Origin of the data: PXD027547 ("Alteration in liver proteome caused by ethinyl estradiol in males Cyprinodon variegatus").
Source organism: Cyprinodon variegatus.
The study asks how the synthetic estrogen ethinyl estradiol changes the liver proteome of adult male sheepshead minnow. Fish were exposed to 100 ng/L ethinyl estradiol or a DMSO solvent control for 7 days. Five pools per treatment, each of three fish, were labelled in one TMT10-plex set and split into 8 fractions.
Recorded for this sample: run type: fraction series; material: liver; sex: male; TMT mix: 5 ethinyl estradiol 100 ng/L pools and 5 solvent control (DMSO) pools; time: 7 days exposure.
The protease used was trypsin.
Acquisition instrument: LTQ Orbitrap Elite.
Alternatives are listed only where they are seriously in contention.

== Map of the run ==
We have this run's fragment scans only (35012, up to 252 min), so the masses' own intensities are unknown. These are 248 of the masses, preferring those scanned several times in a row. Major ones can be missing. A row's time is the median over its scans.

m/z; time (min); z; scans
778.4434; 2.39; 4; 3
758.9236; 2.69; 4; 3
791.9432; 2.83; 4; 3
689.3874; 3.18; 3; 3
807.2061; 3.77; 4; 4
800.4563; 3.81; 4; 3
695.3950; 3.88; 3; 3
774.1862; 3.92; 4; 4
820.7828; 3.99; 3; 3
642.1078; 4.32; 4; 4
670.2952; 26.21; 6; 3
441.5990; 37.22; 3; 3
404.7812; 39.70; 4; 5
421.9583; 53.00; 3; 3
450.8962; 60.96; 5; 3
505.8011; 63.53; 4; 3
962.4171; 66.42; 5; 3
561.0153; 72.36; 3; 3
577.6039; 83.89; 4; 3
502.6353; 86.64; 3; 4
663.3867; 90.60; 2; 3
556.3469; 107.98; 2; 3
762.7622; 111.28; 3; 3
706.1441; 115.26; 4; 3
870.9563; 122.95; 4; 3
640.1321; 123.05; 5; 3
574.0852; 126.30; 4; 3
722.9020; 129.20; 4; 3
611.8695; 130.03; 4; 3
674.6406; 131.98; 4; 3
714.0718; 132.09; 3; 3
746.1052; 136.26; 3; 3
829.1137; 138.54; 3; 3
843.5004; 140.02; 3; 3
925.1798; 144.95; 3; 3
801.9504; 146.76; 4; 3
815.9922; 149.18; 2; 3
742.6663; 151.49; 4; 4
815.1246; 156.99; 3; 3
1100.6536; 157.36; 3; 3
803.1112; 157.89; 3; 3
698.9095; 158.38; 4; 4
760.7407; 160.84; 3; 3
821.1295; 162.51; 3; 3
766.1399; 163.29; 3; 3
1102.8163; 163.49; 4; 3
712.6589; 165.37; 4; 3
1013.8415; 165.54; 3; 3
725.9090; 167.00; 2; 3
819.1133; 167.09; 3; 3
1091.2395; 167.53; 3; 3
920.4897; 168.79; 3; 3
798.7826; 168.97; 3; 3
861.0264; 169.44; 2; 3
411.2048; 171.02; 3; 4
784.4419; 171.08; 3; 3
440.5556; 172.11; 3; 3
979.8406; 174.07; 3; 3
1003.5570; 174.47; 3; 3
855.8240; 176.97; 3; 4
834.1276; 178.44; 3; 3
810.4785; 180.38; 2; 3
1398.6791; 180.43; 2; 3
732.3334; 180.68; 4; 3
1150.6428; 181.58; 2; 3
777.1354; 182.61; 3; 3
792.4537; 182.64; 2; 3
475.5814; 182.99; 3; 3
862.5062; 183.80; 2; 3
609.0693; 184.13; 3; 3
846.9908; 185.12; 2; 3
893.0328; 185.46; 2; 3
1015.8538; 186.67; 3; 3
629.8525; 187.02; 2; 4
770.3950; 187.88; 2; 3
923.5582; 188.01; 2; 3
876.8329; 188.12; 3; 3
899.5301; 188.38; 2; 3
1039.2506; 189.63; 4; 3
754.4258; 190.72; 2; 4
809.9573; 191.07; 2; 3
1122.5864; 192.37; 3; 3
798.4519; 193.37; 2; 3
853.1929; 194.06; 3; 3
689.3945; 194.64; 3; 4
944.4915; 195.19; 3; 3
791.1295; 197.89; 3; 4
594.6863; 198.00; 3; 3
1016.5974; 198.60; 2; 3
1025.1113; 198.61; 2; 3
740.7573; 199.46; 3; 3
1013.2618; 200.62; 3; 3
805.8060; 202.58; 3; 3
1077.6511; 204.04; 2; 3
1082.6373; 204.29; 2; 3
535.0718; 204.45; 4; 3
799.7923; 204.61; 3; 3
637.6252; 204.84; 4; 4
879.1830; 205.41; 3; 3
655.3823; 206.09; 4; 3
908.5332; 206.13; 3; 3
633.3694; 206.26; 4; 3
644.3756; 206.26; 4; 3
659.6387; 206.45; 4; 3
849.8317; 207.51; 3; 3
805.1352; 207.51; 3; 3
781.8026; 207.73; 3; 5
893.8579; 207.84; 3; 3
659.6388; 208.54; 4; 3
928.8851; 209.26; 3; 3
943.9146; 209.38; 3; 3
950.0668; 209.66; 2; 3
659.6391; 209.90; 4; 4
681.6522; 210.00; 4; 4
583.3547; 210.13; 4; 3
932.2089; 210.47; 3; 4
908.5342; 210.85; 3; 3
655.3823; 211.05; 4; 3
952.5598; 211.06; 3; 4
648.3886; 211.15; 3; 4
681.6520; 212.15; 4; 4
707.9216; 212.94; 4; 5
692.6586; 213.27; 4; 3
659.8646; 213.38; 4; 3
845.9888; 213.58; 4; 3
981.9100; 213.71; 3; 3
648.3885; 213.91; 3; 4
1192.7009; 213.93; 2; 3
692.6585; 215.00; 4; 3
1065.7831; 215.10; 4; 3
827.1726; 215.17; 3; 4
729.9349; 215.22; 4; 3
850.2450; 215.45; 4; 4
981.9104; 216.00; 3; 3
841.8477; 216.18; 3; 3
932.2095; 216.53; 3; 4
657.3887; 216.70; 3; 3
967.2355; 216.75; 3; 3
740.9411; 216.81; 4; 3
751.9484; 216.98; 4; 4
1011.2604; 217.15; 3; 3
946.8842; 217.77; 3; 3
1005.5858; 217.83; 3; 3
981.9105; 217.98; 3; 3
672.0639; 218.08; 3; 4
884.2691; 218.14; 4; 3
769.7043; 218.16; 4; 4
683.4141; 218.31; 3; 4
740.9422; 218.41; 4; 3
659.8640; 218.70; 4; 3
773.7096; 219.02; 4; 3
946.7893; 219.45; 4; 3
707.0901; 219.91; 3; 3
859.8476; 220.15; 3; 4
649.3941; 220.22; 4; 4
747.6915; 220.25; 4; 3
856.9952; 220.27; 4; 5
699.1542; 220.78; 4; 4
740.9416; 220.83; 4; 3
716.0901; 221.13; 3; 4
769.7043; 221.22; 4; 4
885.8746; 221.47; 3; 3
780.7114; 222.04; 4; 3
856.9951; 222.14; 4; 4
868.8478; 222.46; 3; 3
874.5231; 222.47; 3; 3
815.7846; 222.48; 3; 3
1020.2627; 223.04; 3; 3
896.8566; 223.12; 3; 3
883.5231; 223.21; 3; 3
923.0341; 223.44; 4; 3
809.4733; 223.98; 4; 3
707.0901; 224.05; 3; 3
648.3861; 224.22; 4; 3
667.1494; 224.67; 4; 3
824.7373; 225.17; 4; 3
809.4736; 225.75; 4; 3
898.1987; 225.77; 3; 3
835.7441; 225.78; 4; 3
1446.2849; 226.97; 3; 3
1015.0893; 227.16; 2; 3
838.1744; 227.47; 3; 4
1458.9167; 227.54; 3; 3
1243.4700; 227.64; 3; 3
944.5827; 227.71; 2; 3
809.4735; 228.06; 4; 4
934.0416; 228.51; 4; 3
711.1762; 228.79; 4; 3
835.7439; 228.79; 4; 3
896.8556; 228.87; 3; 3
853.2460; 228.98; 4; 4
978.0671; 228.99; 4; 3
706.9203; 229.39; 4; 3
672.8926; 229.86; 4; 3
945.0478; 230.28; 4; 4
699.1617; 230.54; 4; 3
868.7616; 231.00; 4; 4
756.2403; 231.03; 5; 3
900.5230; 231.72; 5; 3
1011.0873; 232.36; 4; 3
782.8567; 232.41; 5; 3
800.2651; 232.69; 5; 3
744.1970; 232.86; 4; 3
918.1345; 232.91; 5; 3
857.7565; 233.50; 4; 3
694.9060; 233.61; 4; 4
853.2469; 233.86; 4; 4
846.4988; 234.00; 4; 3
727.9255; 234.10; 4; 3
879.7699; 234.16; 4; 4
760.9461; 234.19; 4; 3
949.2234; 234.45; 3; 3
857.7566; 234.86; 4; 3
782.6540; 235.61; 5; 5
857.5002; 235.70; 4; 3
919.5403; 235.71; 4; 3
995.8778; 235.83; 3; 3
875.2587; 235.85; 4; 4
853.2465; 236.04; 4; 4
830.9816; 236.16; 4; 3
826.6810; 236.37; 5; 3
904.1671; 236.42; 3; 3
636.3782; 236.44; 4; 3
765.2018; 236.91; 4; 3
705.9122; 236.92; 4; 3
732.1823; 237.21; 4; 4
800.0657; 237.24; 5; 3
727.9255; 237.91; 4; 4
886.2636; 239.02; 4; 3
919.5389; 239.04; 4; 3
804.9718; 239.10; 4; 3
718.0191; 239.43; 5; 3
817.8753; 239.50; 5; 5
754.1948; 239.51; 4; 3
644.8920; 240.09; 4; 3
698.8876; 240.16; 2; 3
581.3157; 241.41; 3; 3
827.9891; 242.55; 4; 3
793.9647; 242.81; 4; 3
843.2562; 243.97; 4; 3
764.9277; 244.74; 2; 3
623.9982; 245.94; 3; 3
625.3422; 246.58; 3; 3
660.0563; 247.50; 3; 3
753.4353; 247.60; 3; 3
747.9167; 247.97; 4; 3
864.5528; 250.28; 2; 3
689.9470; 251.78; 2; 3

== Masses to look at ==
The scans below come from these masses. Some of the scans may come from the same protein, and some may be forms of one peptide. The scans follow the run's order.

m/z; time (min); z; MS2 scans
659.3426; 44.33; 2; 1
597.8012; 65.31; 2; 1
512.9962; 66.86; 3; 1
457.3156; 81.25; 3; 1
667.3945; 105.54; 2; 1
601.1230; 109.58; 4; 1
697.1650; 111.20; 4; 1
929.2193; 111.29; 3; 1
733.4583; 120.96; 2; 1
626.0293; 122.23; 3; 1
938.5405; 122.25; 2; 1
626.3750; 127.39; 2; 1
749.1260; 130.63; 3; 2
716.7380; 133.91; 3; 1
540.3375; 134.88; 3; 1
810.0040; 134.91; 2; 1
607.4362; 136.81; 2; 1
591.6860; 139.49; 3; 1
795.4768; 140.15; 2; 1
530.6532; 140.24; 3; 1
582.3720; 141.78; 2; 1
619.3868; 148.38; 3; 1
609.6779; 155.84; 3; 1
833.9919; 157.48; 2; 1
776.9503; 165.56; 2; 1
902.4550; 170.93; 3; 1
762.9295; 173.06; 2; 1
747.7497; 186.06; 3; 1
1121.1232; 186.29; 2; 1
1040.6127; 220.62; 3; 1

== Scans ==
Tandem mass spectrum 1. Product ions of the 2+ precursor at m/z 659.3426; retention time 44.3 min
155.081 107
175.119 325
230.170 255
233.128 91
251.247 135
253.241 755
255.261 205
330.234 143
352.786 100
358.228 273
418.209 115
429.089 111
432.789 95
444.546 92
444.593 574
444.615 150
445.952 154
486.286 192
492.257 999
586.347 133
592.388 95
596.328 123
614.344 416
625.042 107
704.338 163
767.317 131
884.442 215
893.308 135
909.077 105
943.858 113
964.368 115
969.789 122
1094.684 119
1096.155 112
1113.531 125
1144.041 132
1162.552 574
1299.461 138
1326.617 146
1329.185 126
Assigned peaks:
y1+ +R: 175.119
y4+ +GPY: 492.257
y6+ +PD: 704.338
b1+ +[+229.1629]-Q: 358.228
b2+ +Q: 486.286
b3+ +Q: 614.344
y3-NH3+: 418.209
b3-H2O+: 596.328
a1+: 330.234
a3+: 586.347
whole tag: 230.170
What it could be: {"[+229.1629]-QQQPDGPYR": "probable"}
Protein: Fatty acid synthase (A0A3Q2DYF7)

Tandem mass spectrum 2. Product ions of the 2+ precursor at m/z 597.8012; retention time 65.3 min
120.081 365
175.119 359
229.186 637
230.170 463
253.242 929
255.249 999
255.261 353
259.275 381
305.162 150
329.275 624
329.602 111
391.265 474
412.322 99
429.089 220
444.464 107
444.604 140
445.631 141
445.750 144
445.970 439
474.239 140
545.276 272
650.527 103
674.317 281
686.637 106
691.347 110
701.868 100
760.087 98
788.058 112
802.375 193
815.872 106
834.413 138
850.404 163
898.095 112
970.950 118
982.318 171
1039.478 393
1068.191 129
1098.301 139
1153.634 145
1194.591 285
Assigned peaks:
y1+ +R: 175.119
y7+: 850.404
b2+ +[+229.1629]-DE: 474.239
b3+ +A: 545.276
b4+ +E: 674.317
b5+ +Q: 802.375
y2-NH3+: 305.162
precursor+: 1194.591
Imm-F: 120.081
whole tag: 230.170
What it could be: {"[+229.1629]-DEAEQAFR": "secure"}
Protein: Fatty acid synthase (A0A3Q2DYF7)

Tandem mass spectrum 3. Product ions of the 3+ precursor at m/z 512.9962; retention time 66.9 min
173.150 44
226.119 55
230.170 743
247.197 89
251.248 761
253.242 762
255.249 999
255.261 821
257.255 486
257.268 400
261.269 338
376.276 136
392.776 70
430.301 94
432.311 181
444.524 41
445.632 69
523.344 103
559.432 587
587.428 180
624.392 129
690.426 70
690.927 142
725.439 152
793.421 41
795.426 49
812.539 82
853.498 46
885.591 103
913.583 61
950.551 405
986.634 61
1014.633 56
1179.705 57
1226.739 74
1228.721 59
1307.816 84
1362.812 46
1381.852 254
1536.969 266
Assigned peaks:
y1+ +K[+229.1629]: 376.276
y2+ +F: 523.344
y3+ +T: 624.392
y4+ +T: 725.439
y5+ +Q: 853.498
y6+ +P: 950.551
b1+ +[+229.1629]-K[+229.1629]: 587.428
b3+ +PQ: 812.539
b4+ +T: 913.583
b5+ +T: 1014.633
a1+: 559.432
a4+: 885.591
a5+: 986.634
precursor+: 1536.969
whole tag: 230.170
What it could be: {"[+229.1629]-K[+229.1629]PQTTFK[+229.1629]": "secure"}
Protein: Motile sperm domain containing 2 (A0A3Q2EAX3)

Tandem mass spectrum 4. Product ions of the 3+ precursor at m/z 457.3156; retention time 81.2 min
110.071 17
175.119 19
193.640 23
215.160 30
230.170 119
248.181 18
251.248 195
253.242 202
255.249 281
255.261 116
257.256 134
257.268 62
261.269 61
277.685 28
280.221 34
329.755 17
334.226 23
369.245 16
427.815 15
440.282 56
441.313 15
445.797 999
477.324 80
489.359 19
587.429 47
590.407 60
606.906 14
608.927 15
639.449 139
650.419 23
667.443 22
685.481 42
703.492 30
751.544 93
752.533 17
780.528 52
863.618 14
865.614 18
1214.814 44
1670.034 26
Assigned peaks:
y2+ +TK[+229.1629]: 477.324
y3+ +I: 590.407
y4+ +L: 703.492
b1++ +[+229.1629]-R: 193.640
b3++ +AP: 277.685
b4+ +I: 667.443
b4++: 334.226
b5+ +L: 780.528
y4-H2O+: 685.481
b2-NH3+: 440.282
b4-NH3+: 650.419
a4+: 639.449
a5+: 752.533
whole tag: 230.170
What it could be: {"[+229.1629]-RAPILITK[+229.1629]": "probable"}
Protein: NAD(P) transhydrogenase, mitochondrial (A0A3Q2D1J0)

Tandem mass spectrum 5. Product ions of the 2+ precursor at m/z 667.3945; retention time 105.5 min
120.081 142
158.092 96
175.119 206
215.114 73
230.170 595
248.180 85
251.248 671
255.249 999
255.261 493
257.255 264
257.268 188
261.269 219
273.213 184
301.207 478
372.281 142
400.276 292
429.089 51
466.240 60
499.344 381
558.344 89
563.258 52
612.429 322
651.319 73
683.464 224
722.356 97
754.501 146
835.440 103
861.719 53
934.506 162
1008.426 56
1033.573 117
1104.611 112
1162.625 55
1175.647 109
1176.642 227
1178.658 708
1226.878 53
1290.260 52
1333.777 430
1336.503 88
Assigned peaks:
y1+ +R: 175.119
y4+ +SFG: 466.240
y6+ +AN: 651.319
y7+ +A: 722.356
y8+ +L: 835.440
y9+ +V: 934.506
y10+ +V: 1033.573
b1+ +[+229.1629]-A: 301.207
b2+ +V: 400.276
b3+ +V: 499.344
b4+ +L: 612.429
b5+ +A: 683.464
b6+ +A: 754.501
y1-NH3+: 158.092
y2-NH3+: 215.114
y5-NH3+: 563.258
a1+: 273.213
a2+: 372.281
precursor+: 1333.777
Imm-F: 120.081
whole tag: 230.170
What it could be: {"[+229.1629]-AVVLAANSFGR": "secure"}
Protein: NAD(P) transhydrogenase, mitochondrial (A0A3Q2D1J0)

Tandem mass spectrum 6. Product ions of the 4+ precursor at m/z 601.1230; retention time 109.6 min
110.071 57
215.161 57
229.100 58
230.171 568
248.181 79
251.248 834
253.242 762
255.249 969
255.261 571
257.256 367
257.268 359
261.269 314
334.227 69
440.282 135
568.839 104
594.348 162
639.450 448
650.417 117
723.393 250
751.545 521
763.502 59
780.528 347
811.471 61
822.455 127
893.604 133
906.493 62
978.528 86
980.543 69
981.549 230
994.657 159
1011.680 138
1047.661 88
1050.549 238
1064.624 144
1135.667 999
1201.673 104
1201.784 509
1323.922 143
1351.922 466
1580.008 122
Assigned peaks:
y3+ +SMK[+229.1629]: 594.348
y4+ +E: 723.393
y5+ +V: 822.455
y7+ +PM: 1050.549
y10++ +ITK[+229.1629]: 811.471
b4++: 334.227
b5+ +L: 780.528
b6+ +I: 893.604
b7+ +T: 994.657
b8+ +K[+229.1629]: 1351.922
b10+ +PM: 1580.008
b2-NH3+: 440.282
b4-NH3+: 650.417
b5-NH3+: 763.502
a8+: 1323.922
whole tag: 230.171
What it could be: {"[+229.1629]-RAPILITK[+229.1629]PMVESMK[+229.1629]": "secure"}
Protein: NAD(P) transhydrogenase, mitochondrial (A0A3Q2D1J0)

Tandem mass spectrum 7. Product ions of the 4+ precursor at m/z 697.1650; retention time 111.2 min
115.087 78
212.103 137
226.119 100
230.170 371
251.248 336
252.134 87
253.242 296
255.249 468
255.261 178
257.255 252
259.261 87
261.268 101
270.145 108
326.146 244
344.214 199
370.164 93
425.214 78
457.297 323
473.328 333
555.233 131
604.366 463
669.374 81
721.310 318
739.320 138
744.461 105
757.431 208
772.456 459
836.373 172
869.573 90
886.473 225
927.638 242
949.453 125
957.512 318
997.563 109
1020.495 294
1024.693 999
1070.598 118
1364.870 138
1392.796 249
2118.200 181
Assigned peaks:
y2+ +PK[+229.1629]: 473.328
y4+ +PK[+229.1629]: 927.638
y5+ +P: 1024.693
y9+: 1364.870
b1+ +[+229.1629]-N: 344.214
b2+ +L: 457.297
b3+ +F: 604.366
b5+ +PA: 772.456
b7+ +PQ: 997.563
a5+: 744.461
internal-PTA-H2O: 252.134
internal-PTA: 270.145
internal-PNN: 326.146
internal-PNNV: 425.214
whole tag: 230.170
What it could be: {"[+229.1629]-NLFPAPQPNNVPTAAPPK[+229.1629]PK[+229.1629]": "probable"}
Protein: NAD(P) transhydrogenase, mitochondrial (A0A3Q2D1J0)

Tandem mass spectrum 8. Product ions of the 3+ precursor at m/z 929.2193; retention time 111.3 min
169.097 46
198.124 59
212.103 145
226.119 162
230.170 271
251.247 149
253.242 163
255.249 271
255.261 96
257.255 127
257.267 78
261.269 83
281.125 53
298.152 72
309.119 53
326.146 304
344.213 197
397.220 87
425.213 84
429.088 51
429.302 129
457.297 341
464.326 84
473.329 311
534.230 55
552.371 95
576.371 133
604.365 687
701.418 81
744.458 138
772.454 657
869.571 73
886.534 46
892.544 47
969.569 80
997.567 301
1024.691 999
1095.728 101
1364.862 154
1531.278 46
Same neutral mass as scan 7, at another charge and at about the same time. Recurring here: scan 7's b1+, b2+, b3+, b5+, b7+, y2+, y5+ and y9+.
Assigned peaks:
y2+ +PK[+229.1629]: 473.329
y4++ +PK[+229.1629]: 464.326
y5+ +P: 1024.691
y6+ +A: 1095.728
y9+ +PTA: 1364.862
b1+ +[+229.1629]-N: 344.213
b2+ +L: 457.297
b3+ +F: 604.365
b4+ +P: 701.418
b5+ +A: 772.454
b7+ +PQ: 997.567
y13-NH3++: 886.534
a2+: 429.302
a3+: 576.371
a5+: 744.458
a7+: 969.569
internal-PA: 169.097
internal-PQ-CO: 198.124
internal-PN: 212.103
internal-PQ: 226.119
internal-PNN: 326.146
internal-PNNV: 425.213
internal-PPK[+229.1629]: 552.371
whole tag: 230.170
What it could be: {"[+229.1629]-NLFPAPQPNNVPTAAPPK[+229.1629]PK[+229.1629]": "secure"}
Protein: NAD(P) transhydrogenase, mitochondrial (A0A3Q2D1J0)

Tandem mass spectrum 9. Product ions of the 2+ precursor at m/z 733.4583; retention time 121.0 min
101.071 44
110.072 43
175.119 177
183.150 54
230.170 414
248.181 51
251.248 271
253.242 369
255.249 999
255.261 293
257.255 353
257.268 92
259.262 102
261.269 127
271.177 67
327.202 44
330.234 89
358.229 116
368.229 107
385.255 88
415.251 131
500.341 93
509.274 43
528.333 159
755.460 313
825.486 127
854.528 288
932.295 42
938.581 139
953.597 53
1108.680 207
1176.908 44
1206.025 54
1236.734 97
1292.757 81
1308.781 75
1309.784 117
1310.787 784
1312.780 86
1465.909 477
Assigned peaks:
y1+ +R: 175.119
y3+ +PL: 385.255
y8+: 825.486
y9+ +L: 938.581
y11+ +GI: 1108.680
b1+ +[+229.1629]-Q: 358.229
b2+ +G: 415.251
b3+ +I: 528.333
b6+ +LGG: 755.460
b7+ +V: 854.528
b8+ +V: 953.597
y2-NH3+: 271.177
y3-NH3+: 368.229
a1+: 330.234
a3+: 500.341
precursor+: 1465.909
internal-VVQ: 327.202
Imm-Q: 101.071
whole tag: 230.170
What it could be: {"[+229.1629]-QGILGGVVQPLR": "secure"}
Protein: Fatty acid synthase (A0A3Q2DYF7)

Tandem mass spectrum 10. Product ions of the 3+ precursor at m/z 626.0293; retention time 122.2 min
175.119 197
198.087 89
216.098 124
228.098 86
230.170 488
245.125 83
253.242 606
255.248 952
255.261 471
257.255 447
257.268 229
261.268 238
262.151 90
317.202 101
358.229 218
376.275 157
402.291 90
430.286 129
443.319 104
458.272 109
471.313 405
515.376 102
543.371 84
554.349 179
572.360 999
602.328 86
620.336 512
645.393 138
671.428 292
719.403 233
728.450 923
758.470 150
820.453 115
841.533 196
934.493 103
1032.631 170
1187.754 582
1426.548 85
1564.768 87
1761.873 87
Assigned peaks:
y1+ +R: 175.119
y2+ +S: 262.151
y6+: 620.336
y7+ +V: 719.403
y8+ +T: 820.453
y9+ +N: 934.493
b2+ +[+229.1629]-GA: 358.229
b3+ +L: 471.313
b4+ +T: 572.360
b5+ +V: 671.428
b6+ +G: 728.450
b7+ +I: 841.533
y2-NH3+: 245.125
y4-H2O+: 458.272
y6-H2O+: 602.328
b4-H2O+: 554.349
a3+: 443.319
internal-TN-H2O: 198.087
internal-TN: 216.098
whole tag: 230.170
What it could be: {"[+229.1629]-GALTVGITNTVGSTISR": "secure"}
Protein: glutamine--fructose-6-phosphate transaminase (isomerizing) (A0A3Q2FRW6)

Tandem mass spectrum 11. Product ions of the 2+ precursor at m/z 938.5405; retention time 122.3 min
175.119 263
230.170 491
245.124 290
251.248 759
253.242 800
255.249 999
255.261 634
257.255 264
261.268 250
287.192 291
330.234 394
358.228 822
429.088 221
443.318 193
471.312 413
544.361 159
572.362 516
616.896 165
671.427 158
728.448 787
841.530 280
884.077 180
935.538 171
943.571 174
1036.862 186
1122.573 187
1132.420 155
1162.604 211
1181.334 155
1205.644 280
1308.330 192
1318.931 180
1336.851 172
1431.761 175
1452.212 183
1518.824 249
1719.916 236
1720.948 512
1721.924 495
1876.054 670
Same neutral mass as scan 10, at another charge and at about the same time. Shared peaks include that scan's b2+, b3+, b4+, b5+, b6+, b7+ and y1+.
Assigned peaks:
y1+ +R: 175.119
y12+: 1205.644
b1+ +[+229.1629]-G: 287.192
b2+ +A: 358.228
b3+ +L: 471.312
b4+ +T: 572.362
b5+ +V: 671.427
b6+ +G: 728.448
b7+ +I: 841.530
y2-NH3+: 245.124
a2+: 330.234
a3+: 443.318
a4+: 544.361
precursor+: 1876.054
whole tag: 230.170
What it could be: {"[+229.1629]-GALTVGITNTVGSTISR": "secure"}
Protein: glutamine--fructose-6-phosphate transaminase (isomerizing) (A0A3Q2FRW6)

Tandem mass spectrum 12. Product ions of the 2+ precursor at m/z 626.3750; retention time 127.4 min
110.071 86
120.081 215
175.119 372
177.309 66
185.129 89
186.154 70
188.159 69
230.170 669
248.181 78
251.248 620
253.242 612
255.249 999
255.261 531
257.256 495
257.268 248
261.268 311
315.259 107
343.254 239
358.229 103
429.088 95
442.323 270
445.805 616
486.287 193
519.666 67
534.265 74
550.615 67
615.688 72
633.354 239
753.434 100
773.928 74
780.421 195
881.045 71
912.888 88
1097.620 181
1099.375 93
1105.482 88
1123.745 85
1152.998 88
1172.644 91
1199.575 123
Assigned peaks:
y1+ +R: 175.119
b1+ +[+229.1629]-Q: 358.229
b2+ +Q: 486.287
b3+ +F: 633.354
b4+ +F: 780.421
Imm-F: 120.081
whole tag: 230.170
What it could be: {"[+229.1629]-QQFFIALR": "uncertain"}
Protein: Epidermal growth factor receptor pathway substrate 15 (A0A3Q2DK50), if the peptide is right

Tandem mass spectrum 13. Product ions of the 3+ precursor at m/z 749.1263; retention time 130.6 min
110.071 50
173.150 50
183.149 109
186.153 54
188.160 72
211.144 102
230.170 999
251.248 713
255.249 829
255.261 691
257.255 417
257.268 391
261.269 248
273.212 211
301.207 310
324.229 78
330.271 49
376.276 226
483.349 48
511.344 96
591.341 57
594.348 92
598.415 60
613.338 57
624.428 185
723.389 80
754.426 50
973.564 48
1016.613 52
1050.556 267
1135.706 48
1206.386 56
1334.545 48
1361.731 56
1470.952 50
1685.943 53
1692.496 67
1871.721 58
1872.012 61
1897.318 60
Against scan 6, this peptide measures about 156.11 Da lighter. Shared peaks include scan 6's y3+, y4+ and y7+. Moved by the same mass: that scan's b5+ to 624.428 (b4+ here).
Assigned peaks:
y1+ +K[+229.1629]: 376.276
y3+ +SM: 594.348
y4+ +E: 723.389
y7+ +PMV: 1050.556
b1+ +[+229.1629]-A: 301.207
b3+ +PI: 511.344
b4+ +L: 624.428
b7++ +ITK[+229.1629]: 598.415
a1+: 273.212
a3+: 483.349
internal-PIL: 324.229
whole tag: 230.170
What it could be: {"[+229.1629]-APILITK[+229.1629]PMVESMK[+229.1629]": "secure"}
Protein: NAD(P) transhydrogenase, mitochondrial (A0A3Q2D1J0)

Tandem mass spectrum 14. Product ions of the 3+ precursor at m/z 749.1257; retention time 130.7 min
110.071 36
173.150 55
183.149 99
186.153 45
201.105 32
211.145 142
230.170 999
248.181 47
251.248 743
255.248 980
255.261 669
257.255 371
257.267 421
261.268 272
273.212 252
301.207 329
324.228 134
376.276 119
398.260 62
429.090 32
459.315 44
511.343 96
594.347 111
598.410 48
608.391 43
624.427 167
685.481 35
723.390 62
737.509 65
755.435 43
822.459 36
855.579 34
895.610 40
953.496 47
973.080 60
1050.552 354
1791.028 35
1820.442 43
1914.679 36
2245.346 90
The same precursor as scan 13 and at about the same time. Shared peaks include scan 13's b1+, b3+, b4+, b7++, y1+, y3+, y4+ and y7+.
Assigned peaks:
y1+ +K[+229.1629]: 376.276
y3+ +SM: 594.347
y4+ +E: 723.390
y5+ +V: 822.459
y6+ +M: 953.496
y7+ +P: 1050.552
y13++: 973.080
b1+ +[+229.1629]-A: 301.207
b2+ +P: 398.260
b3+ +I: 511.343
b4+ +L: 624.427
b5+ +I: 737.509
b7++ +TK[+229.1629]: 598.410
a1+: 273.212
precursor+: 2245.346
internal-PIL: 324.228
internal-LITK[+229.1629]: 685.481
whole tag: 230.170
What it could be: {"[+229.1629]-APILITK[+229.1629]PMVESMK[+229.1629]": "secure"}
Protein: NAD(P) transhydrogenase, mitochondrial (A0A3Q2D1J0)

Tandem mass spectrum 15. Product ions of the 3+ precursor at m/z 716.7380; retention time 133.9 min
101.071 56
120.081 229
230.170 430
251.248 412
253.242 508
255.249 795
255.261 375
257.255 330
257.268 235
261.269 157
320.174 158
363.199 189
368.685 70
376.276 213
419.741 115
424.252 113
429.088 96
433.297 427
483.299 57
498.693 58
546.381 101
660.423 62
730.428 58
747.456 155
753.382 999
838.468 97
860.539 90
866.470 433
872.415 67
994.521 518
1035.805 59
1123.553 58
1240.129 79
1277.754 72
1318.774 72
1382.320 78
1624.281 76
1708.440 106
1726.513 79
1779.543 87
Assigned peaks:
y1+ +K[+229.1629]: 376.276
y2+ +G: 433.297
y3+ +I: 546.381
y4+ +N: 660.423
y5+ +S: 747.456
y6+ +L: 860.539
b2+ +[+229.1629]-GH: 424.252
b4++ +TN: 320.174
b5+ +N: 753.382
b6+ +L: 866.470
b7+ +Q: 994.521
y5-NH3+: 730.428
b5-NH3++: 368.685
a6+: 838.468
Imm-Q: 101.071
Imm-F: 120.081
whole tag: 230.170
What it could be: {"[+229.1629]-GHTNNLQFFLSNIGK[+229.1629]": "secure"}
Protein: Fatty acid synthase (A0A3Q2DYF7)

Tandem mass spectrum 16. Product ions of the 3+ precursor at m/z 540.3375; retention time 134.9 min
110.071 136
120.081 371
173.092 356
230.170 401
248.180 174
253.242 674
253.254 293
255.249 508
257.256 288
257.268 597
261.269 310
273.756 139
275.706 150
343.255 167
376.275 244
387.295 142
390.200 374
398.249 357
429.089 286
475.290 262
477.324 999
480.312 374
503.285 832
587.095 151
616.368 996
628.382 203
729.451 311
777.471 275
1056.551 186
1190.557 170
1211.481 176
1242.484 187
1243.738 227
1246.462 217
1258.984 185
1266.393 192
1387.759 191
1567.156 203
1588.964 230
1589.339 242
Assigned peaks:
y1+ +K[+229.1629]: 376.275
y2+ +T: 477.324
y5+ +SNV: 777.471
b1+ +[+229.1629]-C[+57.0215]: 390.200
b2+ +L: 503.285
b3+ +I: 616.368
b4+ +I: 729.451
b9+: 1243.738
a2+: 475.290
whole tag: 230.170
What it could be: {"[+229.1629]-C[+57.0215]LIILSNVTK[+229.1629]": "secure"}
Protein: Motile sperm domain containing 2 (A0A3Q2EAX3)

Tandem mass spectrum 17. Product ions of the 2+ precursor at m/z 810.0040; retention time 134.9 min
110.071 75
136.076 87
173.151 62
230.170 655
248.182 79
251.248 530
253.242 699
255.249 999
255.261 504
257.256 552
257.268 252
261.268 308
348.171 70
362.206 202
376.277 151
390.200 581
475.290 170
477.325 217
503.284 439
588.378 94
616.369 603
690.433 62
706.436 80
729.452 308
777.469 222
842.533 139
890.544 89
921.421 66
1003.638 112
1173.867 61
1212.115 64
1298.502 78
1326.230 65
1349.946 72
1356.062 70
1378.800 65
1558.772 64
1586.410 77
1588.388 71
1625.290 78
Same neutral mass as scan 16, at another charge and at about the same time. Shared peaks include that scan's b1+, b2+, b3+, b4+, y1+, y2+ and y5+.
Assigned peaks:
y1+ +K[+229.1629]: 376.277
y2+ +T: 477.325
y4+ +NV: 690.433
y5+ +S: 777.469
y6+ +L: 890.544
y7+ +I: 1003.638
b1+ +[+229.1629]-C[+57.0215]: 390.200
b2+ +L: 503.284
b3+ +I: 616.369
b4+ +I: 729.452
b5+ +L: 842.533
a1+: 362.206
a2+: 475.290
a3+: 588.378
whole tag: 230.170
What it could be: {"[+229.1629]-C[+57.0215]LIILSNVTK[+229.1629]": "secure"}
Protein: Motile sperm domain containing 2 (A0A3Q2EAX3)

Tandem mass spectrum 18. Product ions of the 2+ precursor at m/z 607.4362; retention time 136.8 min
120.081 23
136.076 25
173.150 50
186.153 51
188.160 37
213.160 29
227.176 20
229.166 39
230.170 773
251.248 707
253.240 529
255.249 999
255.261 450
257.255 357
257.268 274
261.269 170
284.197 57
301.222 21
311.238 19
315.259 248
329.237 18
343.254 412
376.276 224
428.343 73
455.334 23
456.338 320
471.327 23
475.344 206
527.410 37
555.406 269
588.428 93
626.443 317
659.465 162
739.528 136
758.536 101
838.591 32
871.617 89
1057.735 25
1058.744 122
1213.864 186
Assigned peaks:
y1+ +K[+229.1629]: 376.276
y2+ +V: 475.344
y3+ +I: 588.428
y4+ +A: 659.465
y5+ +V: 758.536
y6+ +L: 871.617
b1+ +[+229.1629]-L: 343.254
b2+ +L: 456.338
b3+ +V: 555.406
b4+ +A: 626.443
b5+ +I: 739.528
b6+ +V: 838.591
a1+: 315.259
a2+: 428.343
a3+: 527.410
precursor+: 1213.864
internal-LVA: 284.197
whole tag: 230.170
What it could be: {"[+229.1629]-LLVAIVK[+229.1629]": "secure"}
Protein: Annexin (A0A3Q2CUX3)

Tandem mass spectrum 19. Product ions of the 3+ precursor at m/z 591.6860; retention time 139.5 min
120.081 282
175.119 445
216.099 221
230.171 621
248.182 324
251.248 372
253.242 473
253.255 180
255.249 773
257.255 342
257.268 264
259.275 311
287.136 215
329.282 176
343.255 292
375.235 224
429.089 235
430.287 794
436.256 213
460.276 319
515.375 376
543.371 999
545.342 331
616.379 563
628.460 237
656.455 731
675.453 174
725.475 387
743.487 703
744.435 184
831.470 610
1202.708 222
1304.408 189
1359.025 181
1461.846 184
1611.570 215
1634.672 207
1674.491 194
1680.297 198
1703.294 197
Assigned peaks:
y1+ +R: 175.119
y3+ +SL: 375.235
y5+ +VA: 545.342
y6+ +A: 616.379
y7+ +Q: 744.435
y8+ +S: 831.470
b1+ +[+229.1629]-L: 343.255
b2+ +S: 430.287
b3+ +L: 543.371
b4+ +L: 656.455
b5+ +S: 743.487
b5-H2O+: 725.475
a3+: 515.375
a4+: 628.460
internal-QS: 216.099
internal-SAQ: 287.136
whole tag: 230.171
What it could be: {"[+229.1629]-LSLLSAQSQAVASLR": "secure"}
Protein: Alpha-mannosidase (A0A3Q2G7D0)

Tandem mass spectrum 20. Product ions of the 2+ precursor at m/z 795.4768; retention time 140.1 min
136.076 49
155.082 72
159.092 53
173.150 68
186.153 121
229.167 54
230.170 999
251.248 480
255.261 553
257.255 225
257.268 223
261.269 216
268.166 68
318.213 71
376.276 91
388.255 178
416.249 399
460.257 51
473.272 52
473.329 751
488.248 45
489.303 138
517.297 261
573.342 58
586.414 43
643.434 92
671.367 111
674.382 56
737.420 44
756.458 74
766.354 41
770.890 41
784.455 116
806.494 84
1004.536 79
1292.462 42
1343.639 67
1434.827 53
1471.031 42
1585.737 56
Assigned peaks:
y1+ +K[+229.1629]: 376.276
y2+ +P: 473.329
y3+ +L: 586.414
y4+ +G: 643.434
y5+ +Y: 806.494
b1+ +[+229.1629]-W: 416.249
b2+ +T: 517.297
b4+ +PG: 671.367
b5+ +L: 784.455
b7+ +YG: 1004.536
a1+: 388.255
a2+: 489.303
a5+: 756.458
internal-PGL: 268.166
internal-PGLYG: 488.248
Imm-Y: 136.076
Imm-W: 159.092
whole tag: 230.170
What it could be: {"[+229.1629]-WTPGLYGLPK[+229.1629]": "secure"}
Protein: Fatty acid synthase (A0A3Q2DYF7)

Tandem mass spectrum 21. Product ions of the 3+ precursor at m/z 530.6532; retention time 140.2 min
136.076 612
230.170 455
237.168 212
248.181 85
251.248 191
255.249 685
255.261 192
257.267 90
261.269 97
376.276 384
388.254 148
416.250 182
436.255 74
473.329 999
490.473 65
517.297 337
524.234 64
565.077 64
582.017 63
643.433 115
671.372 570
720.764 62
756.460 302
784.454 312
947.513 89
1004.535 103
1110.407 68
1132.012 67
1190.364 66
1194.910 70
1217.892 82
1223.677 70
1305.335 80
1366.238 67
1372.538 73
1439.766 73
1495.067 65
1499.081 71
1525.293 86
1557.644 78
Same neutral mass as scan 20, at another charge and at about the same time. Recurring here: scan 20's b1+, b2+, b4+, b5+, b7+, y1+, y2+ and y4+.
Assigned peaks:
y1+ +K[+229.1629]: 376.276
y2+ +P: 473.329
y2++: 237.168
y4+ +GL: 643.433
b1+ +[+229.1629]-W: 416.250
b2+ +T: 517.297
b4+ +PG: 671.372
b5+ +L: 784.454
b6+ +Y: 947.513
b7+ +G: 1004.535
a1+: 388.254
a5+: 756.460
Imm-Y: 136.076
whole tag: 230.170
What it could be: {"[+229.1629]-WTPGLYGLPK[+229.1629]": "secure"}
Protein: Fatty acid synthase (A0A3Q2DYF7)

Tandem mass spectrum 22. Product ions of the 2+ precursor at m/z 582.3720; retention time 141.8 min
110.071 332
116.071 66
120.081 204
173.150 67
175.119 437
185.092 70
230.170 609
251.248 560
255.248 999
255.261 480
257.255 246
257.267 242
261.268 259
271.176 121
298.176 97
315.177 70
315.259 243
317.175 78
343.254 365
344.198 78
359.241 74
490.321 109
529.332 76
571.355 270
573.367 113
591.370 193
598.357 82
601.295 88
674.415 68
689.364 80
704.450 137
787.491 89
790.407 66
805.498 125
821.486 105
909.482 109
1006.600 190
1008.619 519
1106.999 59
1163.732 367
Assigned peaks:
y1+ +R: 175.119
y3+ +AL: 359.241
y5+ +LT: 573.367
y6+ +T: 674.415
y7+ +F: 821.486
b1+ +[+229.1629]-L: 343.254
b2+ +F: 490.321
b3+ +T: 591.370
b4+ +L: 704.450
b5+ +T: 805.498
y2-NH3+: 271.176
b5-H2O+: 787.491
a1+: 315.259
precursor+: 1163.732
Imm-F: 120.081
whole tag: 230.170
What it could be: {"[+229.1629]-LFTLTALR": "secure"}
Protein: Glutamine--tRNA ligase (A0A3Q2GI66)

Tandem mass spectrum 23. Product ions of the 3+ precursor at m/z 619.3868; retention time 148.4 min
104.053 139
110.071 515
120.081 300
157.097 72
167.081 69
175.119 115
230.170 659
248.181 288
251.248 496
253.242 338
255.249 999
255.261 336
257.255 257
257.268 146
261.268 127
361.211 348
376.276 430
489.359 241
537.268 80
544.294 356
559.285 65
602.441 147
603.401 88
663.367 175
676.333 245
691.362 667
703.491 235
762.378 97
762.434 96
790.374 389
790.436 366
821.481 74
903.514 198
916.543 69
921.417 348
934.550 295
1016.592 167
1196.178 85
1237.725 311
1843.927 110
Assigned peaks:
y1+ +K[+229.1629]: 376.276
y2+ +L: 489.359
y3+ +L: 602.441
y4+ +T: 703.491
b3+ +[+229.1629]-EQG: 544.294
b4+ +F: 691.362
b5+ +V: 790.436
b6+ +L: 903.514
b7+ +L: 1016.592
a4+: 663.367
a5+: 762.434
Imm-H: 110.071
Imm-F: 120.081
whole tag: 230.170
What it could be: {"[+229.1629]-EQGFVLLHTLLK[+229.1629]": "secure"}
Protein: Fatty acid synthase (A0A3Q2DYF7)
Looks chimeric with: [+229.1629]-MPSMNMPSFNLK[+229.1629] (3+), giving y3+ 603.401, b4+ 676.333, b5+ 790.374, b6+ 921.417, y6+ 934.550

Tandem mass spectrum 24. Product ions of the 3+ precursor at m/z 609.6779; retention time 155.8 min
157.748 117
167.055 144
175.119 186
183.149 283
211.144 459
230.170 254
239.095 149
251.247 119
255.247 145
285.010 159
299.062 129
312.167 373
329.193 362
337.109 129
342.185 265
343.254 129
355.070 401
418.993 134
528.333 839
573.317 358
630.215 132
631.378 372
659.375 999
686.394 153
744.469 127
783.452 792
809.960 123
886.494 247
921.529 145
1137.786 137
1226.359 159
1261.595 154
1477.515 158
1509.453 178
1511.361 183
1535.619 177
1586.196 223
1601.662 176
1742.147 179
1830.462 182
Assigned peaks:
y1+ +R: 175.119
y3+ +PG: 329.193
y5+ +ML: 573.317
y6+ +L: 686.394
y7+ +P: 783.452
b1+ +[+229.1629]-L: 343.254
b3+ +QG: 528.333
b4+ +M: 659.375
b6+ +LN: 886.494
y3-NH3+: 312.167
a4+: 631.378
internal-PL-CO: 183.149
internal-PL: 211.144
internal-PLM: 342.185
whole tag: 230.170
What it could be: {"[+229.1629]-LQGMLNSAPLMLPGR": "secure"}
Protein: NAD(P) transhydrogenase, mitochondrial (A0A3Q2D1J0)

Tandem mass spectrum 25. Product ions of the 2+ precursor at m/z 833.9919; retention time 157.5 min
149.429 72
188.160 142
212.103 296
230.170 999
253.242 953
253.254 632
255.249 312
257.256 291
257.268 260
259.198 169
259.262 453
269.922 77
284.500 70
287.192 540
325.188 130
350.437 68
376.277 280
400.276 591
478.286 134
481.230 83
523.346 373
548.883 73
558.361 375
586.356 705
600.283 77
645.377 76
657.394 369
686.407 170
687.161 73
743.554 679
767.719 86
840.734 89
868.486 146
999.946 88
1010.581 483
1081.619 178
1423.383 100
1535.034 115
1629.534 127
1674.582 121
Assigned peaks:
y1+ +K[+229.1629]: 376.277
y2+ +F: 523.346
y3+ +Y: 686.407
y6+ +PNL: 1010.581
y7+ +A: 1081.619
b1+ +[+229.1629]-G: 287.192
b2+ +L: 400.276
b3+ +W: 586.356
b4+ +A: 657.394
b6+ +PN: 868.486
a1+: 259.198
a3+: 558.361
internal-PNL: 325.188
whole tag: 230.170
What it could be: {"[+229.1629]-GLWAPNLYFK[+229.1629]": "secure"}
Protein: Fatty acid synthase (A0A3Q2DYF7)

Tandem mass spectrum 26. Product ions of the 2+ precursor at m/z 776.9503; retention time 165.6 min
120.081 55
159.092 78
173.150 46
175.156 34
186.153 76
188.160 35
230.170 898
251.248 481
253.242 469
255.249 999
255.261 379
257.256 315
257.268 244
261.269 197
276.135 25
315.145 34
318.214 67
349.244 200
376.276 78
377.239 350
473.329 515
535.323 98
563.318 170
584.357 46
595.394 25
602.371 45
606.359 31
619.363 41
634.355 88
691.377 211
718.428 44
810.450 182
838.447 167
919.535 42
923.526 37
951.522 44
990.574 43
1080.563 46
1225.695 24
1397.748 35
Assigned peaks:
y1+ +K[+229.1629]: 376.276
y2+ +P: 473.329
y3+ +E: 602.371
y7+: 990.574
b1+ +[+229.1629]-F: 377.239
b2+ +W: 563.318
b3+ +A: 634.355
b4+ +G: 691.377
b5+ +F: 838.447
b6+ +L: 951.522
b7+ +E: 1080.563
y3-H2O+: 584.357
a1+: 349.244
a2+: 535.323
a3+: 606.359
a5+: 810.450
internal-AGF: 276.135
internal-WAG: 315.145
Imm-F: 120.081
Imm-W: 159.092
whole tag: 230.170
What it could be: {"[+229.1629]-FWAGFLEPK[+229.1629]": "secure"}
Protein: NADH dehydrogenase [ubiquinone] 1 beta subcomplex subunit 6 (A0A3Q2CAW2)

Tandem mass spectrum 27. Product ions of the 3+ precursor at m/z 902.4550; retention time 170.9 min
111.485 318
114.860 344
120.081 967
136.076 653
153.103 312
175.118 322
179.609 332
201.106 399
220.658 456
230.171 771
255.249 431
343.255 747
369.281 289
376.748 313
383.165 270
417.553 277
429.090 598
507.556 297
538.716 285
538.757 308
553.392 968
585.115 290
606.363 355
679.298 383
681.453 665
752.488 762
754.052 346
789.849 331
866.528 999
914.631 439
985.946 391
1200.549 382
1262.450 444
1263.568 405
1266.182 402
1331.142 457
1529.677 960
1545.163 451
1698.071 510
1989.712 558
Assigned peaks:
y1+ +R: 175.118
y6+: 679.298
y11+: 1200.549
y14+ +PMT: 1529.677
b1+ +[+229.1629]-L: 343.255
b3+ +PL: 553.392
b4+ +Q: 681.453
b5+ +A: 752.488
b6+ +N: 866.528
Imm-F: 120.081
Imm-Y: 136.076
whole tag: 230.171
What it could be: {"[+229.1629]-LPLQANFYPMTSSSFLQDSSSR": "probable"}
Protein: Alpha-mannosidase (A0A3Q2G7D0)

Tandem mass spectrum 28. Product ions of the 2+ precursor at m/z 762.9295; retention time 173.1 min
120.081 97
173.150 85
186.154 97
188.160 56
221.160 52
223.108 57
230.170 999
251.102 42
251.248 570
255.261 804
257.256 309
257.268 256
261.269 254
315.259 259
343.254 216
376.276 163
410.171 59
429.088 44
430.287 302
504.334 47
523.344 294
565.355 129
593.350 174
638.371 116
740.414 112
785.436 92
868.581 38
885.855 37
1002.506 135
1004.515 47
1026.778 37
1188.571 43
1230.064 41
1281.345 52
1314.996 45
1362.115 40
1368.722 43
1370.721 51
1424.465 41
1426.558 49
Assigned peaks:
y1+ +K[+229.1629]: 376.276
y2+ +F: 523.344
y3+ +D: 638.371
y4+ +F: 785.436
b1+ +[+229.1629]-L: 343.254
b2+ +S: 430.287
b3+ +Y: 593.350
b4+ +F: 740.414
b6+ +FD: 1002.506
a1+: 315.259
a3+: 565.355
internal-FFD: 410.171
Imm-F: 120.081
whole tag: 230.170
What it could be: {"[+229.1629]-LSYFFDFK[+229.1629]": "secure"}
Protein: Fatty acid synthase (A0A3Q2DYF7)

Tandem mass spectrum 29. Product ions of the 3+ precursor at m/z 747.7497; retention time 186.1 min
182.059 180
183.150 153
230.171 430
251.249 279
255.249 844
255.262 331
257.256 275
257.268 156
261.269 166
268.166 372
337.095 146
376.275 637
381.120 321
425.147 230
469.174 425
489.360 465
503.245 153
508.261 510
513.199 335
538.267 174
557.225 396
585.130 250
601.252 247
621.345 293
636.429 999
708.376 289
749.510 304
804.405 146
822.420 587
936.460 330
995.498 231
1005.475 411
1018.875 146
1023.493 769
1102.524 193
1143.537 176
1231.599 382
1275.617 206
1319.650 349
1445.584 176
Assigned peaks:
y1+ +K[+229.1629]: 376.275
y2+ +L: 489.360
y3+ +F: 636.429
y4+ +L: 749.510
b2+ +[+229.1629]-YD: 508.261
b3+ +L: 621.345
b4+ +S: 708.376
b5+ +N: 822.420
b6+ +N: 936.460
b7+ +S: 1023.493
b5-H2O+: 804.405
b7-H2O+: 1005.475
a7+: 995.498
internal-PLG: 268.166
whole tag: 230.171
What it could be: {"[+229.1629]-YDLSNNSPLGMALFLK[+229.1629]": "secure"}
Protein: Fatty acid synthase (A0A3Q2DYF7)

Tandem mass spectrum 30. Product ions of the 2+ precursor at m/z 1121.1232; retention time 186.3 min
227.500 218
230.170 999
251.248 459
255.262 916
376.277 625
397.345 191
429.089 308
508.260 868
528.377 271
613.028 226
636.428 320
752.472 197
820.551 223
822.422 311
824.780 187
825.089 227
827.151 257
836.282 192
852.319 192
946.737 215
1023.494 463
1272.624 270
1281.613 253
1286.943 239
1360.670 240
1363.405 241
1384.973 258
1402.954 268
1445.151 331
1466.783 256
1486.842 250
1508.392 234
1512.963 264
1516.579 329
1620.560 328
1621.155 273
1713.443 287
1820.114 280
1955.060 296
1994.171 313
Same neutral mass as scan 29, in a different charge state and at about the same time. Shared peaks include scan 29's b2+, b5+, b7+, y1+ and y3+.
Assigned peaks:
y1+ +K[+229.1629]: 376.277
y3+ +FL: 636.428
y5+ +AL: 820.551
b2+ +[+229.1629]-YD: 508.260
b5+ +LSN: 822.422
b7+ +NS: 1023.494
whole tag: 230.170
What it could be: {"[+229.1629]-YDLSNNSPLGMALFLK[+229.1629]": "probable"}
Protein: Fatty acid synthase (A0A3Q2DYF7)

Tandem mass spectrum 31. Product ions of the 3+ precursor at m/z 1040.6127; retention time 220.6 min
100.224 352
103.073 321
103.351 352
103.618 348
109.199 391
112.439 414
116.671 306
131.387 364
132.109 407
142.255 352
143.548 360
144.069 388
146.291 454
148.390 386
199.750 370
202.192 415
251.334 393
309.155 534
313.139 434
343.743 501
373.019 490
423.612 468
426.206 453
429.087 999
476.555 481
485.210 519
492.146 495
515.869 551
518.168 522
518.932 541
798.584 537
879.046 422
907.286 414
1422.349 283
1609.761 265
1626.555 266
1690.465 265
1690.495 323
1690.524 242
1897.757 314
Assigned peaks: -
What it could be: unassigned

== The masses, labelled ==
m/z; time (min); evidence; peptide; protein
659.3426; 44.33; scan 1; [+229.1629]-QQQPDGPYR; Fatty acid synthase (A0A3Q2DYF7)
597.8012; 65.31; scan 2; [+229.1629]-DEAEQAFR; Fatty acid synthase (A0A3Q2DYF7)
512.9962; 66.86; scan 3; [+229.1629]-K[+229.1629]PQTTFK[+229.1629]; Motile sperm domain containing 2 (A0A3Q2EAX3)
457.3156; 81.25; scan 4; [+229.1629]-RAPILITK[+229.1629]; NAD(P) transhydrogenase, mitochondrial (A0A3Q2D1J0)
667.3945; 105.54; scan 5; [+229.1629]-AVVLAANSFGR; NAD(P) transhydrogenase, mitochondrial (A0A3Q2D1J0)
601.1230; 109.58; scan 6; [+229.1629]-RAPILITK[+229.1629]PMVESMK[+229.1629]; NAD(P) transhydrogenase, mitochondrial (A0A3Q2D1J0)
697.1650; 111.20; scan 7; [+229.1629]-NLFPAPQPNNVPTAAPPK[+229.1629]PK[+229.1629]; NAD(P) transhydrogenase, mitochondrial (A0A3Q2D1J0)
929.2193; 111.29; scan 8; [+229.1629]-NLFPAPQPNNVPTAAPPK[+229.1629]PK[+229.1629]; NAD(P) transhydrogenase, mitochondrial (A0A3Q2D1J0)
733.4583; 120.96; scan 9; [+229.1629]-QGILGGVVQPLR; Fatty acid synthase (A0A3Q2DYF7)
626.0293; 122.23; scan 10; [+229.1629]-GALTVGITNTVGSTISR; glutamine--fructose-6-phosphate transaminase (isomerizing) (A0A3Q2FRW6)
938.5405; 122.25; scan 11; [+229.1629]-GALTVGITNTVGSTISR; glutamine--fructose-6-phosphate transaminase (isomerizing) (A0A3Q2FRW6)
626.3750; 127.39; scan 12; [+229.1629]-QQFFIALR (uncertain); Epidermal growth factor receptor pathway substrate 15 (A0A3Q2DK50), if the peptide is right
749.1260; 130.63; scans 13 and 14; [+229.1629]-APILITK[+229.1629]PMVESMK[+229.1629]; NAD(P) transhydrogenase, mitochondrial (A0A3Q2D1J0)
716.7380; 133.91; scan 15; [+229.1629]-GHTNNLQFFLSNIGK[+229.1629]; Fatty acid synthase (A0A3Q2DYF7)
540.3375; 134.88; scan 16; [+229.1629]-C[+57.0215]LIILSNVTK[+229.1629]; Motile sperm domain containing 2 (A0A3Q2EAX3)
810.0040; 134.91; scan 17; [+229.1629]-C[+57.0215]LIILSNVTK[+229.1629]; Motile sperm domain containing 2 (A0A3Q2EAX3)
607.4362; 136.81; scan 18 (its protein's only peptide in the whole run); [+229.1629]-LLVAIVK[+229.1629]; Annexin (A0A3Q2CUX3) (rests on one peptide)
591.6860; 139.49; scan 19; [+229.1629]-LSLLSAQSQAVASLR; Alpha-mannosidase (A0A3Q2G7D0)
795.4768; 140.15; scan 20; [+229.1629]-WTPGLYGLPK[+229.1629]; Fatty acid synthase (A0A3Q2DYF7)
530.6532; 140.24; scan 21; [+229.1629]-WTPGLYGLPK[+229.1629]; Fatty acid synthase (A0A3Q2DYF7)
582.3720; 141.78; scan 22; [+229.1629]-LFTLTALR; Glutamine--tRNA ligase (A0A3Q2GI66)
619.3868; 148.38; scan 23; [+229.1629]-EQGFVLLHTLLK[+229.1629]; Fatty acid synthase (A0A3Q2DYF7)
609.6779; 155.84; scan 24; [+229.1629]-LQGMLNSAPLMLPGR; NAD(P) transhydrogenase, mitochondrial (A0A3Q2D1J0)
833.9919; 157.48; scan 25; [+229.1629]-GLWAPNLYFK[+229.1629]; Fatty acid synthase (A0A3Q2DYF7)
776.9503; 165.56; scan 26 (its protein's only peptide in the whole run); [+229.1629]-FWAGFLEPK[+229.1629]; NADH dehydrogenase [ubiquinone] 1 beta subcomplex subunit 6 (A0A3Q2CAW2) (rests on one peptide)
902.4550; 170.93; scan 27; [+229.1629]-LPLQANFYPMTSSSFLQDSSSR; Alpha-mannosidase (A0A3Q2G7D0)
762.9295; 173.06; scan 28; [+229.1629]-LSYFFDFK[+229.1629]; Fatty acid synthase (A0A3Q2DYF7)
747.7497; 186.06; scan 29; [+229.1629]-YDLSNNSPLGMALFLK[+229.1629]; Fatty acid synthase (A0A3Q2DYF7)
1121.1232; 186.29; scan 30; [+229.1629]-YDLSNNSPLGMALFLK[+229.1629]; Fatty acid synthase (A0A3Q2DYF7)
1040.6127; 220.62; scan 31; unknown; -

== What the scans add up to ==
- Scans 1, 2, 9, 15, 20, 21, 23, 25, 28, 29 and 30: 9 peptides of Fatty acid synthase (A0A3Q2DYF7). These scans cover residues 40-49, 144-151, 351-360, 767-781, 1327-1338, 1633-1648, 1677-1688, 1695-1702 and 1902-1910 of its 2085 residues.
- Scans 3, 16 and 17: 2 peptides of Motile sperm domain containing 2 (A0A3Q2EAX3). These scans cover residues 322-328 and 351-360 of its 523 residues.
- Scans 4, 5, 6, 7, 8, 13, 14 and 24: 6 peptides of NAD(P) transhydrogenase, mitochondrial (A0A3Q2D1J0). These scans cover residues 204-214, 325-339, 435-454 and 764-778 of its 1087 residues.
- Scans 19 and 27: 2 peptides of Alpha-mannosidase (A0A3Q2G7D0). These scans cover residues 900-936 of its 1101 residues.